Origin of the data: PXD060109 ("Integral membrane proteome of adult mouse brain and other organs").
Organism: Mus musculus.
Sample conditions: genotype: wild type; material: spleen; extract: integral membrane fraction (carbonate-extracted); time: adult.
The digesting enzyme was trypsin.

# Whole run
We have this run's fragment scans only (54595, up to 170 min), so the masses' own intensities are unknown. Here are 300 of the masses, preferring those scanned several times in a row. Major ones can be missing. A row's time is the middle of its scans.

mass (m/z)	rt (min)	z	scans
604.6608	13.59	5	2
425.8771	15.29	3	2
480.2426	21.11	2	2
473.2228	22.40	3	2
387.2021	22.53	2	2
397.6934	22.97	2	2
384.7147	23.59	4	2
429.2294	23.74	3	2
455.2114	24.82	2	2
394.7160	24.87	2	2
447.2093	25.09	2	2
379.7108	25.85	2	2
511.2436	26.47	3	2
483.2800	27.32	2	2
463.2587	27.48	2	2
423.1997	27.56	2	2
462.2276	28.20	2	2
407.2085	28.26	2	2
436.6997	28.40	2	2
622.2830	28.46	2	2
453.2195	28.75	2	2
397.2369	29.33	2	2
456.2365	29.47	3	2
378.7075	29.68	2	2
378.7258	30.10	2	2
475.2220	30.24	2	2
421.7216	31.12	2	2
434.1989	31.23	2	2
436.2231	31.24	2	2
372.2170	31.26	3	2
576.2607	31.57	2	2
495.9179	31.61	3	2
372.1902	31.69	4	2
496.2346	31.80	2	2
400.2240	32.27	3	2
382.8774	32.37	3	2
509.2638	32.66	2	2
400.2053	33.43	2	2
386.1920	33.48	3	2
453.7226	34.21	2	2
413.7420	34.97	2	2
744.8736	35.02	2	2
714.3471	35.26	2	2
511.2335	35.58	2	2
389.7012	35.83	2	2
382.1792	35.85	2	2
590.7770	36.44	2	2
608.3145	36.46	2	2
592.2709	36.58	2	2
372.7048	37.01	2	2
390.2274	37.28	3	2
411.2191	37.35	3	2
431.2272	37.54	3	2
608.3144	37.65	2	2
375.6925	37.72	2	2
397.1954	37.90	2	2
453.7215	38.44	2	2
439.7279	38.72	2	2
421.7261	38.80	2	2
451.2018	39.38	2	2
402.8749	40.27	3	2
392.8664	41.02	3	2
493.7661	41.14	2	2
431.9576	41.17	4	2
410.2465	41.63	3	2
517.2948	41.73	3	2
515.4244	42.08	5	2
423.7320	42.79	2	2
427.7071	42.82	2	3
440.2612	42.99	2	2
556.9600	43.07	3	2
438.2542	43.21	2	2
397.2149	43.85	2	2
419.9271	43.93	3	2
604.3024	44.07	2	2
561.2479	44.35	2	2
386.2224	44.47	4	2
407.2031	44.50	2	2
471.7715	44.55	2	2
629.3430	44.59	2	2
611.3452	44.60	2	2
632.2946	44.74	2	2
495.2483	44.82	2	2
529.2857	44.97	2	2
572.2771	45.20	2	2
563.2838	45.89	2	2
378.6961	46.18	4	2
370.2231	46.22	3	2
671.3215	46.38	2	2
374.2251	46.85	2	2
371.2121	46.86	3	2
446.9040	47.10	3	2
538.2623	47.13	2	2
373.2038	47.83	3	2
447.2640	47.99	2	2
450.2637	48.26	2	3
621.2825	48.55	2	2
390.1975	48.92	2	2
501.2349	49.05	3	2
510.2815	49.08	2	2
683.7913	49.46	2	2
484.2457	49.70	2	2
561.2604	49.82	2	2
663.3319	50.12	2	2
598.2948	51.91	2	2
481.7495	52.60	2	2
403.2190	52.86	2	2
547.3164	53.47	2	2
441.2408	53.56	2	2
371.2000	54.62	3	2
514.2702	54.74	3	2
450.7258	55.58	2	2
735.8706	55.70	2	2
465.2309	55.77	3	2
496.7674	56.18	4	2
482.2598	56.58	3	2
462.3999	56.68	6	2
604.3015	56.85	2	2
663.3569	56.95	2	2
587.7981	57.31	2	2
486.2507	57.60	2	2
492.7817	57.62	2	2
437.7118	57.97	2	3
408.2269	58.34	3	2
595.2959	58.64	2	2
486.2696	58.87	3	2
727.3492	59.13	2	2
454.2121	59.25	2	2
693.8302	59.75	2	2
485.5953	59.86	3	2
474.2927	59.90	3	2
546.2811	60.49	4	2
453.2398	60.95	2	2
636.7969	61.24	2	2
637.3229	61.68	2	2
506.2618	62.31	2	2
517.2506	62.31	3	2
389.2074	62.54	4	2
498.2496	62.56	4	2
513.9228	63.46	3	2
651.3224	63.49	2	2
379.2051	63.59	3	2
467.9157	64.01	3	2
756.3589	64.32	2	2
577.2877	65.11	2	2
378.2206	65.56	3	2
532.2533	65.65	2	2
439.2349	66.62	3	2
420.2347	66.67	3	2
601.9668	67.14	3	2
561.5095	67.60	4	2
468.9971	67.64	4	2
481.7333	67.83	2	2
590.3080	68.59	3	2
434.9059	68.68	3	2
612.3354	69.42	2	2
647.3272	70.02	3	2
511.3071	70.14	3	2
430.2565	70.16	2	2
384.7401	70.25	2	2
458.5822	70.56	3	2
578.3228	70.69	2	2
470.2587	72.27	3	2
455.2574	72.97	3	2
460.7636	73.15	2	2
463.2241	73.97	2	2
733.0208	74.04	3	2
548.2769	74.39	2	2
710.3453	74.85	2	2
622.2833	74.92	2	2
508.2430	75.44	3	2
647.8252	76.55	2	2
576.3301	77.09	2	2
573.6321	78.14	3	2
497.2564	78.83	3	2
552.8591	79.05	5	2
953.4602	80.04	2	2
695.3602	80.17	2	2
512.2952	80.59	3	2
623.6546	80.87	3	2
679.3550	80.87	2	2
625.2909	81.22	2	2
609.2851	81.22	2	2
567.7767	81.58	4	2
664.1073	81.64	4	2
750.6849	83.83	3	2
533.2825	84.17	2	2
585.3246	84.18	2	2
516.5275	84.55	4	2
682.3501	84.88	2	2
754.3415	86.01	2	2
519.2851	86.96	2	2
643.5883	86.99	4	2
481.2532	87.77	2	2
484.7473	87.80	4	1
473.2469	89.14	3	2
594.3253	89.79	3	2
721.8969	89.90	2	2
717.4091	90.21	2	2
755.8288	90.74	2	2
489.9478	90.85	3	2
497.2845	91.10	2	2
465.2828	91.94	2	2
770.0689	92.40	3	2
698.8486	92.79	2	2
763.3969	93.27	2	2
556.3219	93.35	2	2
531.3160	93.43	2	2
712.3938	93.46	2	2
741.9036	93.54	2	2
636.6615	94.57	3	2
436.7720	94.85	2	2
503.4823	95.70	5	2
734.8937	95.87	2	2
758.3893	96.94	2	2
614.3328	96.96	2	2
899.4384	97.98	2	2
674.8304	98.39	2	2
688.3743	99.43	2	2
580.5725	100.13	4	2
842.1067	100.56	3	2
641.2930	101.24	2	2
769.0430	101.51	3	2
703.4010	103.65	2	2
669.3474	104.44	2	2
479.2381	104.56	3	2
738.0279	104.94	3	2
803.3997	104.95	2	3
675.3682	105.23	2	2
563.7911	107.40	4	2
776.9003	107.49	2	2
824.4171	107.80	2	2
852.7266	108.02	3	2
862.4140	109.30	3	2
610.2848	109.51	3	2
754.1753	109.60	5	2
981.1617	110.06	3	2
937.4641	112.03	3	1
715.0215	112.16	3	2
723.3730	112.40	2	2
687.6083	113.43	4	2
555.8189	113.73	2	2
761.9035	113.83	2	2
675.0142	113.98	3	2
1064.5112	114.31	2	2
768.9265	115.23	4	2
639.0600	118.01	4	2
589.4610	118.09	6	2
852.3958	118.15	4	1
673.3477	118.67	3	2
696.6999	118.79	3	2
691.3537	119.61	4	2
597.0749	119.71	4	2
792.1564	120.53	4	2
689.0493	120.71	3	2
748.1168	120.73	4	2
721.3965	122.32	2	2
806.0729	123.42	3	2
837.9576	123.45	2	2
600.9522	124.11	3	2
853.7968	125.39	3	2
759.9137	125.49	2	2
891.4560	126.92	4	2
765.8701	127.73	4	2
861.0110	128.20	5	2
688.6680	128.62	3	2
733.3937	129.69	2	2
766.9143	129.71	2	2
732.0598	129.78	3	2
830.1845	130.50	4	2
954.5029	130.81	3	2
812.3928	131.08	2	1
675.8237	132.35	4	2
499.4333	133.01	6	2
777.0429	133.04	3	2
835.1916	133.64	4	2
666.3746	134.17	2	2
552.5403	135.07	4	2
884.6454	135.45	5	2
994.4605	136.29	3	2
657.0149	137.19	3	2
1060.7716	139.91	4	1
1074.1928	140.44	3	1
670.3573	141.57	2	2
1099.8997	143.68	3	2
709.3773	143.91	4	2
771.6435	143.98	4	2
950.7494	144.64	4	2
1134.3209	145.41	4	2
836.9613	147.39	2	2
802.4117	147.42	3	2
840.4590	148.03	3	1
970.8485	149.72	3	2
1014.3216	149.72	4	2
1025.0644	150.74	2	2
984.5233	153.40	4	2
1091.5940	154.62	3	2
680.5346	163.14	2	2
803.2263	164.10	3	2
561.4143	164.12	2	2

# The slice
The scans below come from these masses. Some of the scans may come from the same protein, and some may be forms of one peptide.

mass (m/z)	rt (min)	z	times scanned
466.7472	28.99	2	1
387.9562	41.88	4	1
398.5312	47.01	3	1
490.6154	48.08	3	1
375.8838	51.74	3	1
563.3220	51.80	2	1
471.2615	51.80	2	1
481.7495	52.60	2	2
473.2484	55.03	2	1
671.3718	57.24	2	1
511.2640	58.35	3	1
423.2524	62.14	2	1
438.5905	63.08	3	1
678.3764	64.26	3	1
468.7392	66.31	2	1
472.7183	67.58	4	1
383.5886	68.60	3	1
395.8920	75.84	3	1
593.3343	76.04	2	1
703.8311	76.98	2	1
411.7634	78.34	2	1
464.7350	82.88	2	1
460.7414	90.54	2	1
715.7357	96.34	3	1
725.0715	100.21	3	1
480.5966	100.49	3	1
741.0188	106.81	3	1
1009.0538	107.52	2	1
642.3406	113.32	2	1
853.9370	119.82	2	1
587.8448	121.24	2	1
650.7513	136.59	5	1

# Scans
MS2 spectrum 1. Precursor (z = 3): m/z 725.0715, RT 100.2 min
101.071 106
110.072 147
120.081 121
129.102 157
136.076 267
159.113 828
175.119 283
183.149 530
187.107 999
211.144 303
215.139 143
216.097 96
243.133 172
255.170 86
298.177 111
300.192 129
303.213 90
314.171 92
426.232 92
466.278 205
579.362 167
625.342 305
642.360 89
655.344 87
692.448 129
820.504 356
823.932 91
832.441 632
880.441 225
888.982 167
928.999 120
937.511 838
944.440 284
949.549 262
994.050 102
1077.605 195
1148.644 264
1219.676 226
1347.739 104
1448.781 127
Explained peaks:
- 175.119: y1
- 303.213: y2
- 466.278: y3
- 579.362: y4
- 692.448: y5
- 820.504: y7
- 949.549: y8
- 1077.605: y9
- 1148.644: y10
- 1219.676: y11
- 1347.739: y12
- 1448.781: y13
- 832.441: y15^2+
- 888.982: y16^2+
- 937.511: y17^2+
- 625.342: y17^3+
- 994.050: y18^2+
- 187.107: b2
- 300.192: b3
- 823.932: y15-NH3^2+
- 928.999: y17-NH3^2+
- 159.113: a2
- 183.149: int(LP-CO)
- 211.144: int(LP)
- 216.097: int(SQ)
- 298.177: int(PIS)
- 426.232: int(PISQ)
- 655.344: int(PISQTQ)
- 101.071: imm(Q)
- 136.076: imm(Y)
Best candidate: SVLPISQTQAAQEGALLYKR
Probability: 99%
Protein: Protein 4.2 (Epb42, P49222)

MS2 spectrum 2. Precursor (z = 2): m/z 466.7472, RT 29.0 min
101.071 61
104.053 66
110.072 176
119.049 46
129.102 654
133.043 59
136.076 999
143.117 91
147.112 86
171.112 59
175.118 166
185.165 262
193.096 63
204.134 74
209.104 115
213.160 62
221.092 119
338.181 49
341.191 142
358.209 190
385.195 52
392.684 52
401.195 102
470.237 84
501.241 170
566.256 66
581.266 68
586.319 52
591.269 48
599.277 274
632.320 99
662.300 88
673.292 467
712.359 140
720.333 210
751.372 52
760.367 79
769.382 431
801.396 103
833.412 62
Explained peaks:
- 147.112: y1
- 358.209: y3
- 720.333: y6
- 833.412: y7
- 213.160: b2
- 129.102: y1-H2O
- 185.165: a2
- 133.043: imm(C(cam))
Best candidate: VLC[Carbamidomethyl]TTPNK
Probability: 90%
Protein: Motile sperm domain-containing protein 1 (Mospd1, Q8VEL0)

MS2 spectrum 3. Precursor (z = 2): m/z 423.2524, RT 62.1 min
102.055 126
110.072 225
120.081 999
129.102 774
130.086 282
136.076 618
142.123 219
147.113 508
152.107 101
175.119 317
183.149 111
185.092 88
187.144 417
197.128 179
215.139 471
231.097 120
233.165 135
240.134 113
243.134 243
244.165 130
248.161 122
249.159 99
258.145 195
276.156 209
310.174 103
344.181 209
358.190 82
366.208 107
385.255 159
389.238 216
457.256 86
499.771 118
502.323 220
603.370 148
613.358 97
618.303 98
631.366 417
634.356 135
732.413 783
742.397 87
Explained peaks:
- 147.113: y1
- 276.156: y2
- 389.238: y3
- 502.323: y4
- 631.366: y5
- 732.413: y6
- 215.139: b2
- 344.181: b3
- 129.102: y1-H2O
- 130.086: y1-NH3
- 258.145: y2-H2O
- 613.358: y5-H2O
- 197.128: b2-H2O
- 187.144: a2
- 231.097: int(TE)
- 243.134: int(EL)
- 102.055: imm(E)
Best candidate: LTELLEK
Probability: 95%
Protein: DnaJ heat shock protein family (Hsp40) member C13 (Dnajc13, D4AFX7)

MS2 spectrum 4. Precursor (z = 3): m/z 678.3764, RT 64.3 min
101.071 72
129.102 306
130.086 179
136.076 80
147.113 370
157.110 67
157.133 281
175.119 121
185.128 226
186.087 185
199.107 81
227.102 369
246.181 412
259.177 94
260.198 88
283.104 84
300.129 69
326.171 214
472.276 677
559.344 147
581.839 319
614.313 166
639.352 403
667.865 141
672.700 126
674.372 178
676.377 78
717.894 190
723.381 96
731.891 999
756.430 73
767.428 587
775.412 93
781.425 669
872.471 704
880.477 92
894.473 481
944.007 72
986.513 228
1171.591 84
Explained peaks:
- 147.113: y1
- 246.181: y2
- 472.276: y4
- 756.430: y7
- 581.839: b10^2+
- 639.352: b11^2+
- 667.865: b12^2+
- 731.891: b13^2+
- 781.425: b14^2+
- 894.473: b16^2+
- 944.007: b17^2+
- 129.102: y1-H2O
- 130.086: y1-NH3
- 175.119: b3-H2O^2+
- 723.381: b13-NH3^2+
- 672.700: p-NH3^3+
- 186.087: int(GQ)
- 199.107: int(PE-CO)
- 227.102: int(PE)
- 326.171: int(VPE)
- 101.071: imm(Q)
Best candidate: RPLRPQVVTDDGQVPEVK
Probability: 90%
Protein: Adipocyte plasma membrane-associated protein (Apmap, Q9D7N9)

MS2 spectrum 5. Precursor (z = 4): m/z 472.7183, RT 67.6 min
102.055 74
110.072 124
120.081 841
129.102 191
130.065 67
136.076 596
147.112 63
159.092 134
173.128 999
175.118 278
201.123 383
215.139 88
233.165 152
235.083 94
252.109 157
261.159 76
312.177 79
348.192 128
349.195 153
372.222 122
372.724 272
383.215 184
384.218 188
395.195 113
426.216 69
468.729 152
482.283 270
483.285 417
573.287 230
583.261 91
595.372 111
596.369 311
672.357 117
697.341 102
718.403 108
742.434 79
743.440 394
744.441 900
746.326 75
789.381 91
Explained peaks:
- 175.118: y1
- 789.381: y7
- 395.195: y7^2+
- 468.729: y8^2+
- 102.055: a1
- 120.081: imm(F)
- 136.076: imm(Y)
- 159.092: imm(W)
Best candidate: ESEKEWYFGNADKER
Probability: 60%
Protein: DnaJ heat shock protein family (Hsp40) member C13 (Dnajc13, D4AFX7), if the peptide is right
Likely co-fragmented peptide: SIFLVAHR/2 at m/z 471.78, with b2 201.123, y2 312.177, b3 348.192, y3 383.215, y4 482.283, y5 595.372, y6 742.434

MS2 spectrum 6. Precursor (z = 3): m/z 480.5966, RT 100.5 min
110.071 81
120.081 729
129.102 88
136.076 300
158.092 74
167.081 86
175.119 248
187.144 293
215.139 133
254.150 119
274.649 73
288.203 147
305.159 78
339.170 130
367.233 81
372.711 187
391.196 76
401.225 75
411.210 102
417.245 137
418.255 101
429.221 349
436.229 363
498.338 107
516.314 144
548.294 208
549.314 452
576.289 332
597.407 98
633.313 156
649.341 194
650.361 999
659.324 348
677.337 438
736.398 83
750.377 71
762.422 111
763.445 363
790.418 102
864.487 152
Explained peaks:
- 175.119: y1
- 436.229: y3
- 549.314: y4
- 650.361: y5
- 763.445: y6
- 864.487: y7
- 429.221: b4
- 576.289: b5
- 677.337: b6
- 339.170: b6^2+
- 790.418: b7
- 158.092: y1-NH3
- 305.159: y2-NH3
- 411.210: b4-H2O
- 659.324: b6-H2O
- 401.225: a4
- 548.294: a5
- 649.341: a6
- 762.422: a7
- 187.144: int(TI-CO)
- 215.139: int(TI)
- 120.081: imm(F)
Best candidate: RGQSFTITLNFR
Probability: 99%
Protein: Protein 4.2 (Epb42, P49222)

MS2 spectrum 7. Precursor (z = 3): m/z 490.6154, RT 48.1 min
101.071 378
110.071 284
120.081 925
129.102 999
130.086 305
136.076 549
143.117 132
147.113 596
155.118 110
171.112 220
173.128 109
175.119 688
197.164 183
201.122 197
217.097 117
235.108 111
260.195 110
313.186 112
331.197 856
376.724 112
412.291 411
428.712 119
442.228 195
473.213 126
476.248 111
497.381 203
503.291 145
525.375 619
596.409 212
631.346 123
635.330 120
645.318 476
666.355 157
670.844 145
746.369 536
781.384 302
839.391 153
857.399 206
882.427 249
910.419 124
Explained peaks:
- 147.113: y1
- 331.197: y3
- 645.318: y6
- 746.369: y7
- 412.291: b4
- 525.375: b5
- 596.409: b6
- 129.102: y1-H2O
- 130.086: y1-NH3
- 313.186: y3-H2O
- 442.228: y4-NH3
- 857.399: y8-NH3
- 428.712: y8-H2O^2+
- 497.381: a5
- 101.071: imm(Q)
Best candidate: KVALIAQTGEQPSK
Probability: 99%
Protein: Protein 4.2 (Epb42, P49222)

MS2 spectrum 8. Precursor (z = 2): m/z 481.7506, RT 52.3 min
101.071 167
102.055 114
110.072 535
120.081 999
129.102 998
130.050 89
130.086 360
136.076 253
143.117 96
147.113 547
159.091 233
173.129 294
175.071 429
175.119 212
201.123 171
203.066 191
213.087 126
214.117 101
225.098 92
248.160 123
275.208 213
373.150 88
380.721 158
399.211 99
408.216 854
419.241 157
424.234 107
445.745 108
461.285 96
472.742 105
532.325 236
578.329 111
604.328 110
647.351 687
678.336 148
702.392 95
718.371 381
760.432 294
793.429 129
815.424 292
Explained peaks:
- 147.113: y1
- 275.208: y2
- 461.285: y3
- 532.325: y4
- 647.351: y5
- 760.432: y6
- 380.721: y6^2+
- 424.234: y7^2+
- 203.066: b2
- 129.102: y1-H2O
- 130.086: y1-NH3
- 175.071: a2
- 472.742: p-H2O^2+
- 373.150: int(DAW)
- 159.091: imm(W)
Best candidate: DSLDAWKK
Probability: 99%
Protein: DnaJ heat shock protein family (Hsp40) member C13 (Dnajc13, D4AFX7)

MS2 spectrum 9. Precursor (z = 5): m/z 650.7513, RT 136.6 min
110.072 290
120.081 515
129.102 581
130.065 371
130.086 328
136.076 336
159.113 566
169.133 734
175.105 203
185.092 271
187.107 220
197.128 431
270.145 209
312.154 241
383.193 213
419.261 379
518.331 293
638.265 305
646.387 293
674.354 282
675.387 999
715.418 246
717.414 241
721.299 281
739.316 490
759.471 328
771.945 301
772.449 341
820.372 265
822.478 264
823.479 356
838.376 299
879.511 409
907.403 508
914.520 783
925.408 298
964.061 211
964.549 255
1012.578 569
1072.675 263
Explained peaks:
- 419.261: y4
- 518.331: y5
- 646.387: y6
- 759.471: y7
- 1072.675: y10
- 715.418: y13^2+
- 771.945: y14^2+
- 914.520: y17^2+
- 964.061: y18^2+
- 1012.578: y19^2+
- 675.387: y19^3+
- 638.265: b5
- 739.316: b6
- 838.376: b7
- 925.408: b8
- 129.102: y1-H2O
- 130.086: y1-NH3
- 721.299: b6-H2O
- 820.372: b7-H2O
- 907.403: b8-H2O
- 159.113: int(VS-CO)
- 169.133: int(PV-CO)
- 187.107: int(VS)
- 197.128: int(PV)
- 312.154: int(PVD)
- 383.193: int(PVDA)
- 110.072: imm(H)
- 136.076: imm(Y)
- 772.449: y14^2+ M+1
Best candidate: DAQHWTVSVTTPVDAVIGHYSLLLQVSGKK
Probability: 90%
Protein: Protein 4.2 (Epb42, P49222)

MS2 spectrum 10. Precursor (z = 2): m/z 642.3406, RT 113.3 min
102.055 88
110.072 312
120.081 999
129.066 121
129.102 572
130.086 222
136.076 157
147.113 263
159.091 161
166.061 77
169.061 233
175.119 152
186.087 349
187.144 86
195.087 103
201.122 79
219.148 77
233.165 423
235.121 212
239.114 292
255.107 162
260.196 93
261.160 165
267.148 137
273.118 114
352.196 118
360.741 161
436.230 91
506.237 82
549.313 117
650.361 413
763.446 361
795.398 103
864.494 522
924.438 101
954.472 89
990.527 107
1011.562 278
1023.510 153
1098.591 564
Against scan 6, the neutral mass is about 156.10 Da lighter. The peaks in common include scan 6's y1, y3, y4, y5, y6 and y7. Shifted by that mass: that scan's b4 to 273.118 (b3 here).
Explained peaks:
- 175.119: y1
- 436.230: y3
- 549.313: y4
- 650.361: y5
- 763.446: y6
- 864.494: y7
- 1011.562: y8
- 1098.591: y9
- 186.087: b2
- 273.118: b3
- 169.061: b2-NH3
- 255.107: b3-H2O
- 120.081: imm(F)
Best candidate: GQSFTITLNFR
Probability: 99%
Protein: Protein 4.2 (Epb42, P49222)

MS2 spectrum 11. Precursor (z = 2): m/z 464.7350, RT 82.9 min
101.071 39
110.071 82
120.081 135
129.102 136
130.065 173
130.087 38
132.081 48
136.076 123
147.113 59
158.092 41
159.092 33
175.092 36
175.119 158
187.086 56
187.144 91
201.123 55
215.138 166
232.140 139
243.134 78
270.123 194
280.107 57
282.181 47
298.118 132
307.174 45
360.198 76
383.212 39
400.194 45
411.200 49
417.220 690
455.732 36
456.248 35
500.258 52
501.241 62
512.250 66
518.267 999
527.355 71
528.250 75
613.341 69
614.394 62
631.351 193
Explained peaks:
- 175.119: y1
- 232.140: y2
- 360.198: y3
- 417.220: y4
- 518.267: y5
- 631.351: y6
- 298.118: b2
- 411.200: b3
- 512.250: b4
- 158.092: y1-NH3
- 400.194: y4-NH3
- 500.258: y5-H2O
- 501.241: y5-NH3
- 613.341: y6-H2O
- 307.174: y6-H2O^2+
- 280.107: b2-H2O
- 270.123: a2
- 455.732: p-H2O^2+
- 187.144: int(LT-CO)
- 215.138: int(LT)
- 101.071: imm(Q)
- 159.092: imm(W)
Best candidate: [Gln->pyro-Glu]-QWLTGQGR
Probability: 99%
Protein: Protein 4.2 (Epb42, P49222)

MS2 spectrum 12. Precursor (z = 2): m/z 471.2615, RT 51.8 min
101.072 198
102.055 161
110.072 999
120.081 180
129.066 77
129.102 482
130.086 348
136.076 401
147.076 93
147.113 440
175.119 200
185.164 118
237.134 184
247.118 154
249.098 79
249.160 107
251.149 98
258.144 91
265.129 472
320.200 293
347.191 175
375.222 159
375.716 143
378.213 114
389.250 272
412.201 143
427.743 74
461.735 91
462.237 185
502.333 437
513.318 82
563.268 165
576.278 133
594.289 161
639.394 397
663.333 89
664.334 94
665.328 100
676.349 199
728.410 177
Explained peaks:
- 175.119: y1
- 389.250: y3
- 502.333: y4
- 639.394: y5
- 320.200: y5^2+
- 427.743: y7^2+
- 375.222: y6-H2O^2+
- 375.716: y6-NH3^2+
- 147.076: a2
- 101.072: imm(Q)
- 110.072: imm(H)
Best candidate: SSQHLTLR
Probability: 99%
Protein: Protein 4.2 (Epb42, P49222)

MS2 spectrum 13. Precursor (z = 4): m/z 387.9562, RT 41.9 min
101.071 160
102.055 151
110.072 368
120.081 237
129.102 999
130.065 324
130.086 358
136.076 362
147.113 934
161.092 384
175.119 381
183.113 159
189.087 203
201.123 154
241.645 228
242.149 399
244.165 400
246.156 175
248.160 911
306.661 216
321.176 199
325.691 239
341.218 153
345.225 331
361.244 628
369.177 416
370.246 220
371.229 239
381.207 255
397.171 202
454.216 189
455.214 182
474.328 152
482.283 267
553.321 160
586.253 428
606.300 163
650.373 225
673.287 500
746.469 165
Explained peaks:
- 175.119: y1
- 246.156: y2
- 345.225: y3
- 482.283: y4
- 241.645: y4^2+
- 553.321: y5
- 650.373: y6
- 325.691: y6^2+
- 381.207: y7-NH3^2+
- 101.071: a1
- 110.072: imm(H)
Best candidate: QVKDWNQPAHVAR
Probability: 99%
Protein: Protein 4.2 (Epb42, P49222)

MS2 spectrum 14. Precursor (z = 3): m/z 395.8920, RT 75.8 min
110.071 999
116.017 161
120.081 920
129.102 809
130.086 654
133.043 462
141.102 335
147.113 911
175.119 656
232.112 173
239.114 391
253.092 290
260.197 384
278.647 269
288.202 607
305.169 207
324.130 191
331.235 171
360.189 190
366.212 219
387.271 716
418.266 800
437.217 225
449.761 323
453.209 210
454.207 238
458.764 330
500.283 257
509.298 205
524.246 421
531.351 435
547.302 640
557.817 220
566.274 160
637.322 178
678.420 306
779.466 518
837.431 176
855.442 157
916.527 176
Explained peaks:
- 147.113: y1
- 260.197: y2
- 331.235: y3
- 418.266: y4
- 531.351: y5
- 678.420: y6
- 779.466: y7
- 916.527: y8
- 458.764: y8^2+
- 557.817: y10^2+
- 855.442: b8
- 129.102: y1-H2O
- 130.086: y1-NH3
- 449.761: y8-H2O^2+
- 500.283: y9-H2O^2+
- 837.431: b8-H2O
- 141.102: a2
- 239.114: int(TH)
- 437.217: int(PTHT)
- 110.071: imm(H)
- 120.081: imm(F)
Best candidate: APTHTFLSALK
Probability: 99%
Protein: Protein 4.2 (Epb42, P49222)

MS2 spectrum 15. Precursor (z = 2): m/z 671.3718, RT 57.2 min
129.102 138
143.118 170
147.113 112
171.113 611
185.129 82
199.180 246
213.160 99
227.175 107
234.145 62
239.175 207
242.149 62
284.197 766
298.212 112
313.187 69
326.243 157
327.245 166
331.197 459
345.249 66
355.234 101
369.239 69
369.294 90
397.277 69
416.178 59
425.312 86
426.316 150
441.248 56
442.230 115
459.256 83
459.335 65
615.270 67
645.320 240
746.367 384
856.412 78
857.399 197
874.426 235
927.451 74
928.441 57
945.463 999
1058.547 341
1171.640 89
Against scan 7, this peptide measures about 128.10 Da lighter. Recurring here: scan 7's y1, y3, y6 and y7. Shifted by that mass: scan 7's b4 to 284.197 (b3 here), b5 to 397.277 (b4 here).
Explained peaks:
- 147.113: y1
- 234.145: y2
- 331.197: y3
- 459.256: y4
- 645.320: y6
- 746.367: y7
- 874.426: y8
- 945.463: y9
- 1058.547: y10
- 1171.640: y11
- 171.113: b2
- 284.197: b3
- 397.277: b4
- 129.102: y1-H2O
- 313.187: y3-H2O
- 441.248: y4-H2O
- 442.230: y4-NH3
- 856.412: y8-H2O
- 857.399: y8-NH3
- 927.451: y9-H2O
- 928.441: y9-NH3
- 143.118: a2
- 185.129: int(AL)
- 199.180: int(LI-CO)
- 227.175: int(LI)
- 298.212: int(ALI)
- 416.178: int(QTGE)
Best candidate: VALIAQTGEQPSK
Probability: 99%
Protein: Protein 4.2 (Epb42, P49222)

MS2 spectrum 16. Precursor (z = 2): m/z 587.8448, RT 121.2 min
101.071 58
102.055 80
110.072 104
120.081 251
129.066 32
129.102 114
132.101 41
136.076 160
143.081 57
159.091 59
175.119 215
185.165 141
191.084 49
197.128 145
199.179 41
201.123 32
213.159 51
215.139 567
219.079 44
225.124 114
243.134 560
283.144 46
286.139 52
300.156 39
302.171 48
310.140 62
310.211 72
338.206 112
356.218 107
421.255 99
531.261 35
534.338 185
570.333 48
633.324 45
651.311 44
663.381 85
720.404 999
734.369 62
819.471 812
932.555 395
Explained peaks:
- 175.119: y1
- 421.255: y3
- 534.338: y4
- 663.381: y5
- 720.404: y6
- 819.471: y7
- 932.555: y8
- 243.134: b2
- 356.218: b3
- 225.124: b2-H2O
- 338.206: b3-H2O
- 102.055: a1
- 215.139: a2
- 185.165: int(IV-CO)
- 213.159: int(IV)
- 286.139: int(VGE)
- 300.156: int(GEI)
- 120.081: imm(F)
Best candidate: ELIVGEIFVR
Probability: 99%
Protein: DnaJ heat shock protein family (Hsp40) member C13 (Dnajc13, D4AFX7)

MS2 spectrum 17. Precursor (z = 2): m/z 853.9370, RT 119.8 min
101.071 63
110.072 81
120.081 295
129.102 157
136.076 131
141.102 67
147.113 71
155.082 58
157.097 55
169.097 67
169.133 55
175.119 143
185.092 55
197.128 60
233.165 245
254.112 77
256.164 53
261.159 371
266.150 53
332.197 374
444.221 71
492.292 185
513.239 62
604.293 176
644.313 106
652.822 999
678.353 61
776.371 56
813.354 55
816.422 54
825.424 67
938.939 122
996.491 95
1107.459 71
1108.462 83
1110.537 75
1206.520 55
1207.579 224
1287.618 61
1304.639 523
Explained peaks:
- 175.119: y1
- 492.292: y4
- 678.353: y6
- 825.424: y7
- 996.491: y9
- 1110.537: y10
- 1207.579: y11
- 604.293: y11^2+
- 1304.639: y12
- 652.822: y12^2+
- 261.159: b2
- 332.197: b3
- 1287.618: y12-NH3
- 644.313: y12-NH3^2+
- 233.165: a2
- 141.102: int(AP-CO)
- 169.097: int(AP)
- 256.164: int(LAA)
- 266.150: int(APP)
- 120.081: imm(F)
Best candidate: FLAAPPNGNFADAVFR
Probability: 99%
Protein: DnaJ heat shock protein family (Hsp40) member C13 (Dnajc13, D4AFX7)

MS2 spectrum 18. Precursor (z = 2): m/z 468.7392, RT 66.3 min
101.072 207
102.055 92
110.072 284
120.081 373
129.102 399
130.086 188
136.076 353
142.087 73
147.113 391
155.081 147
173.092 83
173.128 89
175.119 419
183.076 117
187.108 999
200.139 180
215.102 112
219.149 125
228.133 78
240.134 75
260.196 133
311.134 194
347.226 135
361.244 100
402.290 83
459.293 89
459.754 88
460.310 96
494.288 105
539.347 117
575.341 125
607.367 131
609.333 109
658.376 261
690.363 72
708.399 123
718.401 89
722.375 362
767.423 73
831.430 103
Explained peaks:
- 147.113: y1
- 260.196: y2
- 347.226: y3
- 460.310: y4
- 575.341: y5
- 722.375: y6
- 215.102: b2
- 129.102: y1-H2O
- 130.086: y1-NH3
- 658.376: y6-CH4SO
- 187.108: a2
Best candidate: DVM[Oxidation]DLSLK
Probability: 99%
Protein: Protein 4.2 (Epb42, P49222)

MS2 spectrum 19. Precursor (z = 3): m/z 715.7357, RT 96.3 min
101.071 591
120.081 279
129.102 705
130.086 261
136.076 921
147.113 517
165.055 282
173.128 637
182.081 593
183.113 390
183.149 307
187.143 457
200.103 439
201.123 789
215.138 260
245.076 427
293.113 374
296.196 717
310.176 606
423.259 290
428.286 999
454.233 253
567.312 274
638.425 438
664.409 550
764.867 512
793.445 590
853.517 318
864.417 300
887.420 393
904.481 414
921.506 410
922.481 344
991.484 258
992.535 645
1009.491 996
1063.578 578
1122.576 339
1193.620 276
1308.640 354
Explained peaks:
- 147.113: y1
- 310.176: y2
- 423.259: y3
- 664.409: y6
- 793.445: y7
- 921.506: y8
- 992.535: y9
- 1063.578: y10
- 428.286: b4
- 638.425: b6
- 853.517: b8
- 129.102: y1-H2O
- 130.086: y1-NH3
- 904.481: y8-NH3
- 101.071: imm(Q)
- 136.076: imm(Y)
Best candidate: KSVLPISQTQAAQEGALLYK
Probability: 99%
Protein: Protein 4.2 (Epb42, P49222)

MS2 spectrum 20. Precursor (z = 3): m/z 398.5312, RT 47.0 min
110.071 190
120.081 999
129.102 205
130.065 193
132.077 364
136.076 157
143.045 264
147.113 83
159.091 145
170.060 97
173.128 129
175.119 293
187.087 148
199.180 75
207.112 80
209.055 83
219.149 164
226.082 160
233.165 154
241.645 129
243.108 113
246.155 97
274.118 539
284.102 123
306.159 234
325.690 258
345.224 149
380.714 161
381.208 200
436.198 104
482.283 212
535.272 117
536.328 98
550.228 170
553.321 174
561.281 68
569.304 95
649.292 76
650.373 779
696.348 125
Against scan 13, the neutral mass is about 355.22 Da lighter. Shared peaks include that scan's y1, y2, y3, y4, y4^2+, y5, y6 and y6^2+.
Explained peaks:
- 175.119: y1
- 246.155: y2
- 345.224: y3
- 482.283: y4
- 241.645: y4^2+
- 553.321: y5
- 650.373: y6
- 325.690: y6^2+
- 381.208: y7-NH3^2+
- 284.102: b2-H2O
- 274.118: a2
- 243.108: int(NQ)
- 110.071: imm(H)
- 159.091: imm(W)
Best candidate: DWNQPAHVAR
Probability: 99%
Protein: Protein 4.2 (Epb42, P49222)

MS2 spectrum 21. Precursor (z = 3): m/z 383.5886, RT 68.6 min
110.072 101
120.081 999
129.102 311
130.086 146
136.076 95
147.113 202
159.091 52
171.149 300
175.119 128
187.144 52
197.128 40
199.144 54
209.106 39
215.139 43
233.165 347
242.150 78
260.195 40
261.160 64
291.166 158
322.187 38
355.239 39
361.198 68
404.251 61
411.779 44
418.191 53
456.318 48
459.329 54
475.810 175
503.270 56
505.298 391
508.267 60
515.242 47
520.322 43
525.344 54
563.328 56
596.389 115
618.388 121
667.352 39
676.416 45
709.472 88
Explained peaks:
- 147.113: y1
- 459.329: y4
- 596.389: y5
- 709.472: y6
- 355.239: y6^2+
- 411.779: y7^2+
- 475.810: y9^2+
- 525.344: y10^2+
- 199.144: b2
- 129.102: y1-H2O
- 130.086: y1-NH3
- 171.149: a2
- 242.150: int(GAL)
- 322.187: int(LHA)
- 110.072: imm(H)
Best candidate: VVGALLHALKK
Probability: 99%
Protein: Protein 4.2 (Epb42, P49222)

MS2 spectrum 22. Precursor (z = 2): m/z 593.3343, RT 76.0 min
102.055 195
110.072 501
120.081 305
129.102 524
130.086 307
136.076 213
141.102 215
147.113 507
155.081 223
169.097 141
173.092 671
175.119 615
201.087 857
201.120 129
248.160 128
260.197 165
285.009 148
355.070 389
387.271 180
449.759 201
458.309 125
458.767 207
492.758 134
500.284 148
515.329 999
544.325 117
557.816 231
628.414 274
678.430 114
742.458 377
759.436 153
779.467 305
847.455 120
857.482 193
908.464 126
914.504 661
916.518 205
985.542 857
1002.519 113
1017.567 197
The same neutral mass as scan 14, at another charge and at about the same time. The peaks in common include that scan's y1, y2, y7, y8, y8^2+ and y10^2+.
Explained peaks:
- 147.113: y1
- 260.197: y2
- 779.467: y7
- 916.518: y8
- 458.767: y8^2+
- 1017.567: y9
- 557.816: y10^2+
- 169.097: b2
- 129.102: y1-H2O
- 130.086: y1-NH3
- 449.759: y8-H2O^2+
- 500.284: y9-H2O^2+
- 908.464: b9-H2O
- 141.102: a2
- 110.072: imm(H)
- 120.081: imm(F)
Best candidate: APTHTFLSALK
Probability: 99%
Protein: Protein 4.2 (Epb42, P49222)
Likely co-fragmented peptide: AEAGDNLGALVR/2 at m/z 593.31, with y1 175.119, b2 201.087, y3 387.271, y4 458.309, y5 515.329, y6 628.414, y7 742.458, y8 857.482, y9 914.504, y10 985.542

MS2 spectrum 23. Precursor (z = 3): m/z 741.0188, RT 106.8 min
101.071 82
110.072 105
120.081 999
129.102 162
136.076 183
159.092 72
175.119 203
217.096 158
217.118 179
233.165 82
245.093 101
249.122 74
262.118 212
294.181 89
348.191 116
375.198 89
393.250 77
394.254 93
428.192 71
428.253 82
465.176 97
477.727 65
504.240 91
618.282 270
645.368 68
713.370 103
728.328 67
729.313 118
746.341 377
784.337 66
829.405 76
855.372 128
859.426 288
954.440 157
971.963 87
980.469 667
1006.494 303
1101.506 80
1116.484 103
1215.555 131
Explained peaks:
- 175.119: y1
- 375.198: y3
- 504.240: y4
- 618.282: y5
- 746.341: y6
- 859.426: y7
- 1006.494: y8
- 980.469: y16^2+
- 262.118: b2
- 1116.484: b9
- 1215.555: b10
- 728.328: y6-H2O
- 729.313: y6-NH3
- 971.963: y16-NH3^2+
- 245.093: b2-NH3
- 784.337: int(PWNRDD)
- 101.071: imm(Q)
- 120.081: imm(F)
- 159.092: imm(W)
Best candidate: FNPWNRDDAVFLQNEAER
Probability: 99%
Protein: Protein 4.2 (Epb42, P49222)

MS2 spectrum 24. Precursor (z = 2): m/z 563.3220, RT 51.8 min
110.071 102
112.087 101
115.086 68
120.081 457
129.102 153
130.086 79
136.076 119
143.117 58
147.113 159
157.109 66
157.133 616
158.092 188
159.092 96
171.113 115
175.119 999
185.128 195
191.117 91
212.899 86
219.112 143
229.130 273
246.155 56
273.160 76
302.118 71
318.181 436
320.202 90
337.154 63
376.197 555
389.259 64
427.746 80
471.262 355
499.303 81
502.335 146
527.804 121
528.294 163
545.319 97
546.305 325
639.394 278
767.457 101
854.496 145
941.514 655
Relative to scan 12, this peptide measures about 184.12 Da heavier. The peaks in common include that scan's y1, y4, y5, y5^2+ and y7^2+.
Explained peaks:
- 175.119: y1
- 502.335: y4
- 639.394: y5
- 320.202: y5^2+
- 767.457: y6
- 427.746: y7^2+
- 941.514: y8
- 471.262: y8^2+
- 527.804: y9^2+
- 185.128: b2
- 157.109: y1-H2O
- 158.092: y1-NH3
- 157.133: a2
- 110.071: imm(H)
- 112.087: imm(R-NH3)
Best candidate: AISSQHLTLR
Probability: 99%
Protein: Protein 4.2 (Epb42, P49222)

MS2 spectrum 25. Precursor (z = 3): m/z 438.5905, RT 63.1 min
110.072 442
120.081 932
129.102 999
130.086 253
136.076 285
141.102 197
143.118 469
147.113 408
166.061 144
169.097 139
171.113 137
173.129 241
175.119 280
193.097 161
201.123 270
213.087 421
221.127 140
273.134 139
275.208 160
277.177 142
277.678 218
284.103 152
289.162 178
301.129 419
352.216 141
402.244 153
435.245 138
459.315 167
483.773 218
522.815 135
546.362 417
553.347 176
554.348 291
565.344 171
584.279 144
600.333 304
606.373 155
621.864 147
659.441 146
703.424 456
Relative to scan 14, the neutral mass is about 128.10 Da heavier. The peaks in common include scan 14's y1. Shifted by that mass, divided by the ion's charge: scan 14's y4 to 546.362 (y5 here), y5 to 659.441 (y6 here), y8^2+ to 522.815 (y9^2+ here), y10^2+ to 621.864 (y11^2+ here).
Explained peaks:
- 147.113: y1
- 275.208: y2
- 546.362: y5
- 659.441: y6
- 522.815: y9^2+
- 621.864: y11^2+
- 169.097: b2
- 129.102: y1-H2O
- 130.086: y1-NH3
- 141.102: a2
- 584.279: int(PTHTF)
- 110.072: imm(H)
- 120.081: imm(F)
Best candidate: APTHTFLSALKK
Probability: 99%
Protein: Protein 4.2 (Epb42, P49222)

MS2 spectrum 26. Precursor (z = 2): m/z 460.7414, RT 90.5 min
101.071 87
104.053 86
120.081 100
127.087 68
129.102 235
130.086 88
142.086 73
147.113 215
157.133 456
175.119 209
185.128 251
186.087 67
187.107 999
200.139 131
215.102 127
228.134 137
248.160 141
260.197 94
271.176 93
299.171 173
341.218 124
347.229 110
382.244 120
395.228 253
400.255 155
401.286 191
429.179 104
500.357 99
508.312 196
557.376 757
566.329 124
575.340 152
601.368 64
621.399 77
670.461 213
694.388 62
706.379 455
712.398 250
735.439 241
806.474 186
Against scan 18, the neutral mass is about 16.00 Da lighter. Shared peaks include that scan's b2, y1, y2, y3 and y5. Moved by the same mass: that scan's y6 to 706.379.
Explained peaks:
- 147.113: y1
- 260.197: y2
- 347.229: y3
- 575.340: y5
- 706.379: y6
- 215.102: b2
- 129.102: y1-H2O
- 130.086: y1-NH3
- 187.107: a2
- 104.053: imm(M)
Best candidate: DVMDLSLK
Probability: 99%
Protein: Protein 4.2 (Epb42, P49222)
Likely co-fragmented peptide: LANILFTK/2 at m/z 460.28, with b2 185.128, y2 248.160, b3 299.171, y3 395.228, y4 508.312, y5 621.399, y6 735.439, y7 806.474

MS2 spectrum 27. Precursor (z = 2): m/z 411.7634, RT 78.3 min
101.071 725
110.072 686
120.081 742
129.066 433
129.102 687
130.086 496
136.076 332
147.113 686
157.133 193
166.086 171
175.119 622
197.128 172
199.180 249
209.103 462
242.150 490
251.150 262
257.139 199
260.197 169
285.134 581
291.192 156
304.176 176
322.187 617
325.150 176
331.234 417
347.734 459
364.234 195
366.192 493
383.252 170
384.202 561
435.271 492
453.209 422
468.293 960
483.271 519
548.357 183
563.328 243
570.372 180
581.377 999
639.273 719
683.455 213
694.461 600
Explained peaks:
- 147.113: y1
- 260.197: y2
- 331.234: y3
- 468.293: y4
- 581.377: y5
- 291.192: y5^2+
- 694.461: y6
- 347.734: y6^2+
- 383.252: y7^2+
- 129.066: b2
- 242.150: b3
- 563.328: b6
- 129.102: y1-H2O
- 130.086: y1-NH3
- 101.071: a2
- 209.103: int(HA)
- 251.150: int(LH)
- 322.187: int(LHA)
- 364.234: int(LLH)
- 435.271: int(ALLH)
- 110.072: imm(H)
Best candidate: GALLHALK
Probability: 99%
Protein: Protein 4.2 (Epb42, P49222)

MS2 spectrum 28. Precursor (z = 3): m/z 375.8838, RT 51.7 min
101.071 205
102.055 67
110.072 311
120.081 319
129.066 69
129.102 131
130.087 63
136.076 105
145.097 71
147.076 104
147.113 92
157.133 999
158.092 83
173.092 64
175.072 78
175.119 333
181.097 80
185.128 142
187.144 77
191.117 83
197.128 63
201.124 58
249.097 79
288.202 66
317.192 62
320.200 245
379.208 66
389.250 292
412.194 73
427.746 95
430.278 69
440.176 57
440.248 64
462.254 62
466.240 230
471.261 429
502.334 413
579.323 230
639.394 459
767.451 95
Same neutral mass as scan 24, at another charge and at about the same time. Recurring here: that scan's b2, y1, y4, y5, y5^2+, y6, y7^2+ and y8^2+.
Explained peaks:
- 175.119: y1
- 288.202: y2
- 389.250: y3
- 502.334: y4
- 639.394: y5
- 320.200: y5^2+
- 767.451: y6
- 427.746: y7^2+
- 471.261: y8^2+
- 185.128: b2
- 158.092: y1-NH3
- 462.254: y8-H2O^2+
- 157.133: a2
- 147.076: int(SS-CO)
- 175.072: int(SS)
- 201.124: int(IS)
- 379.208: int(QHL)
- 466.240: int(SQHL)
- 101.071: imm(Q)
- 110.072: imm(H)
Best candidate: AISSQHLTLR
Probability: 99%
Protein: Protein 4.2 (Epb42, P49222)

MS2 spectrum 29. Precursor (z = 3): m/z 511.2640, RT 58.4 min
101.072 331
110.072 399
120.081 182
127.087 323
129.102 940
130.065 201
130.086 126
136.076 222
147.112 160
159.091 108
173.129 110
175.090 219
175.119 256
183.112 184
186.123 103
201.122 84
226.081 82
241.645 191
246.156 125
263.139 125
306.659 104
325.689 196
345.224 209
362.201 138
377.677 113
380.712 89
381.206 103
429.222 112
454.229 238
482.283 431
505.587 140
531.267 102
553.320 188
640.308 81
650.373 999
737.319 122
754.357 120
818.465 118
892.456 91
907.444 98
Against scan 13, the neutral mass is about 17.03 Da lighter. Shared peaks include scan 13's y1, y2, y3, y4, y4^2+, y5, y6 and y6^2+.
Explained peaks:
- 175.119: y1
- 246.156: y2
- 345.224: y3
- 482.283: y4
- 241.645: y4^2+
- 553.320: y5
- 650.373: y6
- 325.689: y6^2+
- 454.229: b4
- 640.308: b5
- 754.357: b6
- 377.677: b6^2+
- 381.206: y7-NH3^2+
- 531.267: y9-NH3^2+
- 737.319: b6-NH3
- 183.112: a2
- 505.587: p-NH3^3+
- 101.072: imm(Q)
- 110.072: imm(H)
- 159.091: imm(W)
Best candidate: [Gln->pyro-Glu]-QVKDWNQPAHVAR
Probability: 99%
Protein: Protein 4.2 (Epb42, P49222)

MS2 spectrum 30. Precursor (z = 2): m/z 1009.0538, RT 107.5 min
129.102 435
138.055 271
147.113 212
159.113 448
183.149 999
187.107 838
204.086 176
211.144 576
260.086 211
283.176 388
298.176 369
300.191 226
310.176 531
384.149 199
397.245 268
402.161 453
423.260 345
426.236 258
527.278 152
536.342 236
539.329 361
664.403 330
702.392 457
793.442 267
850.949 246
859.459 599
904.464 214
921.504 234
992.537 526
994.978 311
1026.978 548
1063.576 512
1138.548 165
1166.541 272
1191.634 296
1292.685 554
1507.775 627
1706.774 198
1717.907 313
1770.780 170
Relative to scan 19, the neutral mass is about 128.09 Da lighter. Shared peaks include scan 19's y1, y2, y3, y6, y7, y8, y9 and y10. Shifted by that mass: scan 19's b4 to 300.191 (b3 here).
Explained peaks:
- 147.113: y1
- 310.176: y2
- 423.260: y3
- 536.342: y4
- 664.403: y6
- 793.442: y7
- 921.504: y8
- 992.537: y9
- 1063.576: y10
- 1191.634: y11
- 1292.685: y12
- 1507.775: y14
- 1717.907: y16
- 859.459: y16^2+
- 187.107: b2
- 300.191: b3
- 397.245: b4
- 129.102: y1-H2O
- 850.949: y16-NH3^2+
- 159.113: a2
- 183.149: int(LP-CO)
- 211.144: int(LP)
- 298.176: int(PIS)
- 426.236: int(PISQ)
- 527.278: int(PISQT)
Best candidate: SVLPISQTQAAQEGALLYK
Probability: 99%
Protein: Protein 4.2 (Epb42, P49222)
Likely co-fragmented peptide: SGDAAIVDM[Oxidation]VPGKPM[Oxidation]C[Carbamidomethyl]VESFSDYPPLGR/3 at m/z 1009.80, with b3 260.086, b5 402.161, y5 539.329, y6 702.392, y10 1138.548, y15 1770.780

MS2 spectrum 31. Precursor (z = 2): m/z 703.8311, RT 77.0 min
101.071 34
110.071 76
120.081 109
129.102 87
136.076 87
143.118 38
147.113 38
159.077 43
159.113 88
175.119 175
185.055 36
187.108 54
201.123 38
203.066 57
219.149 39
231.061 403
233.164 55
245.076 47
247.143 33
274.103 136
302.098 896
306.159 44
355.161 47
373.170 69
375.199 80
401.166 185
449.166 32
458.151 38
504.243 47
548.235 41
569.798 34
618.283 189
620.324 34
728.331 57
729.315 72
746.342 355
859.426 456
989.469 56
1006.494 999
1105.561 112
Compared with scan 23, this peptide measures about 814.39 Da lighter. Recurring here: scan 23's y1, y3, y4, y5, y6, y7 and y8. Moved by the same mass: that scan's b9 to 302.098 (b3 here), b10 to 401.166 (b4 here).
Explained peaks:
- 175.119: y1
- 375.199: y3
- 504.243: y4
- 618.283: y5
- 746.342: y6
- 859.426: y7
- 1006.494: y8
- 1105.561: y9
- 231.061: b2
- 302.098: b3
- 401.166: b4
- 548.235: b5
- 728.331: y6-H2O
- 729.315: y6-NH3
- 989.469: y8-NH3
- 203.066: a2
- 274.103: a3
- 373.170: a4
- 219.149: int(VF-CO)
- 247.143: int(VF)
- 101.071: imm(Q)
- 120.081: imm(F)
Best candidate: DDAVFLQNEAER
Probability: 99%
Protein: Protein 4.2 (Epb42, P49222)

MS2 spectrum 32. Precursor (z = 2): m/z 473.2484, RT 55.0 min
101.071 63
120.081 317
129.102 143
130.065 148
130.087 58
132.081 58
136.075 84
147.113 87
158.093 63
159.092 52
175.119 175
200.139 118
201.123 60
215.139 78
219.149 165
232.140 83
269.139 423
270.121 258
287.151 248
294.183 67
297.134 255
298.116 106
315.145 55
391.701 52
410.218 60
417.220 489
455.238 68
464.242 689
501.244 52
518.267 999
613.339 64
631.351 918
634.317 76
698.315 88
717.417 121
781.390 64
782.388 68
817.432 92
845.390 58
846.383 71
Against scan 11, this peptide measures about 17.03 Da heavier. Shared peaks include that scan's y1, y2, y4, y5 and y6. Moved by the same mass: that scan's b2 to 315.145.
Explained peaks:
- 175.119: y1
- 232.140: y2
- 417.220: y4
- 518.267: y5
- 631.351: y6
- 817.432: y7
- 315.145: b2
- 158.093: y1-NH3
- 501.244: y5-NH3
- 613.339: y6-H2O
- 297.134: b2-H2O
- 298.116: b2-NH3
- 410.218: b3-H2O
- 101.071: a1
- 287.151: a2
- 464.242: p-H2O^2+
- 215.139: int(LT)
- 159.092: imm(W)
Best candidate: QWLTGQGR
Probability: 99%
Protein: Protein 4.2 (Epb42, P49222)

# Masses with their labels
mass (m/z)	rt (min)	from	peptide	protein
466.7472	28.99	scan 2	VLC[Carbamidomethyl]TTPNK	Mospd1
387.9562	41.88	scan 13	QVKDWNQPAHVAR	Epb42
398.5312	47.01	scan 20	DWNQPAHVAR	Epb42
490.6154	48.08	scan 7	KVALIAQTGEQPSK	Epb42
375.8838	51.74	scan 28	AISSQHLTLR	Epb42
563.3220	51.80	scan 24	AISSQHLTLR	Epb42
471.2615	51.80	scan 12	SSQHLTLR	Epb42
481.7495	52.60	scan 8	DSLDAWKK	Dnajc13
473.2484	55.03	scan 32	QWLTGQGR	Epb42
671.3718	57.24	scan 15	VALIAQTGEQPSK	Epb42
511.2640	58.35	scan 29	[Gln->pyro-Glu]-QVKDWNQPAHVAR	Epb42
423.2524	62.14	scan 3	LTELLEK	Dnajc13
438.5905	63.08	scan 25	APTHTFLSALKK	Epb42
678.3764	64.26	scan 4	RPLRPQVVTDDGQVPEVK	Apmap
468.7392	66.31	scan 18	DVM[Oxidation]DLSLK	Epb42
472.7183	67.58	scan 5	ESEKEWYFGNADKER (uncertain)	Dnajc13, if the peptide is right
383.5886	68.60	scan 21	VVGALLHALKK	Epb42
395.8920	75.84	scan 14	APTHTFLSALK	Epb42
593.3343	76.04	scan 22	APTHTFLSALK	Epb42
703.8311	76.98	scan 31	DDAVFLQNEAER	Epb42
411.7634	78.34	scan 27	GALLHALK	Epb42
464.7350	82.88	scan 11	[Gln->pyro-Glu]-QWLTGQGR	Epb42
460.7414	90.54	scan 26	DVMDLSLK	Epb42
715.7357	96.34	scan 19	KSVLPISQTQAAQEGALLYK	Epb42
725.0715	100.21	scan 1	SVLPISQTQAAQEGALLYKR	Epb42
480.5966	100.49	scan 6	RGQSFTITLNFR	Epb42
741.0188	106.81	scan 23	FNPWNRDDAVFLQNEAER	Epb42
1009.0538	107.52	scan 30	SVLPISQTQAAQEGALLYK	Epb42
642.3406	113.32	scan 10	GQSFTITLNFR	Epb42
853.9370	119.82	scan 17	FLAAPPNGNFADAVFR	Dnajc13
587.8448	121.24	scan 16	ELIVGEIFVR	Dnajc13
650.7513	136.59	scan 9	DAQHWTVSVTTPVDAVIGHYSLLLQVSGKK	Epb42

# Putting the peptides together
- Scans 1, 6, 7, 9, 10, 11, 12, 13, 14, 15, 18, 19, 20, 21, 22, 23, 24, 25, 26, 27, 28, 29, 30, 31 and 32: 20 peptides of Protein 4.2 (Epb42, P49222). These scans cover residues 25-71, 98-127, 138-155, 187-194, 201-245 and 254-261 of its 691 residues.
- Scans 3, 8, 16 and 17: 4 peptides of DnaJ heat shock protein family (Hsp40) member C13 (Dnajc13, D4AFX7). These scans cover residues 361-376, 1286-1293, 1690-1699 and 2015-2021 of its 2248 residues. Scan 5 may belong here too.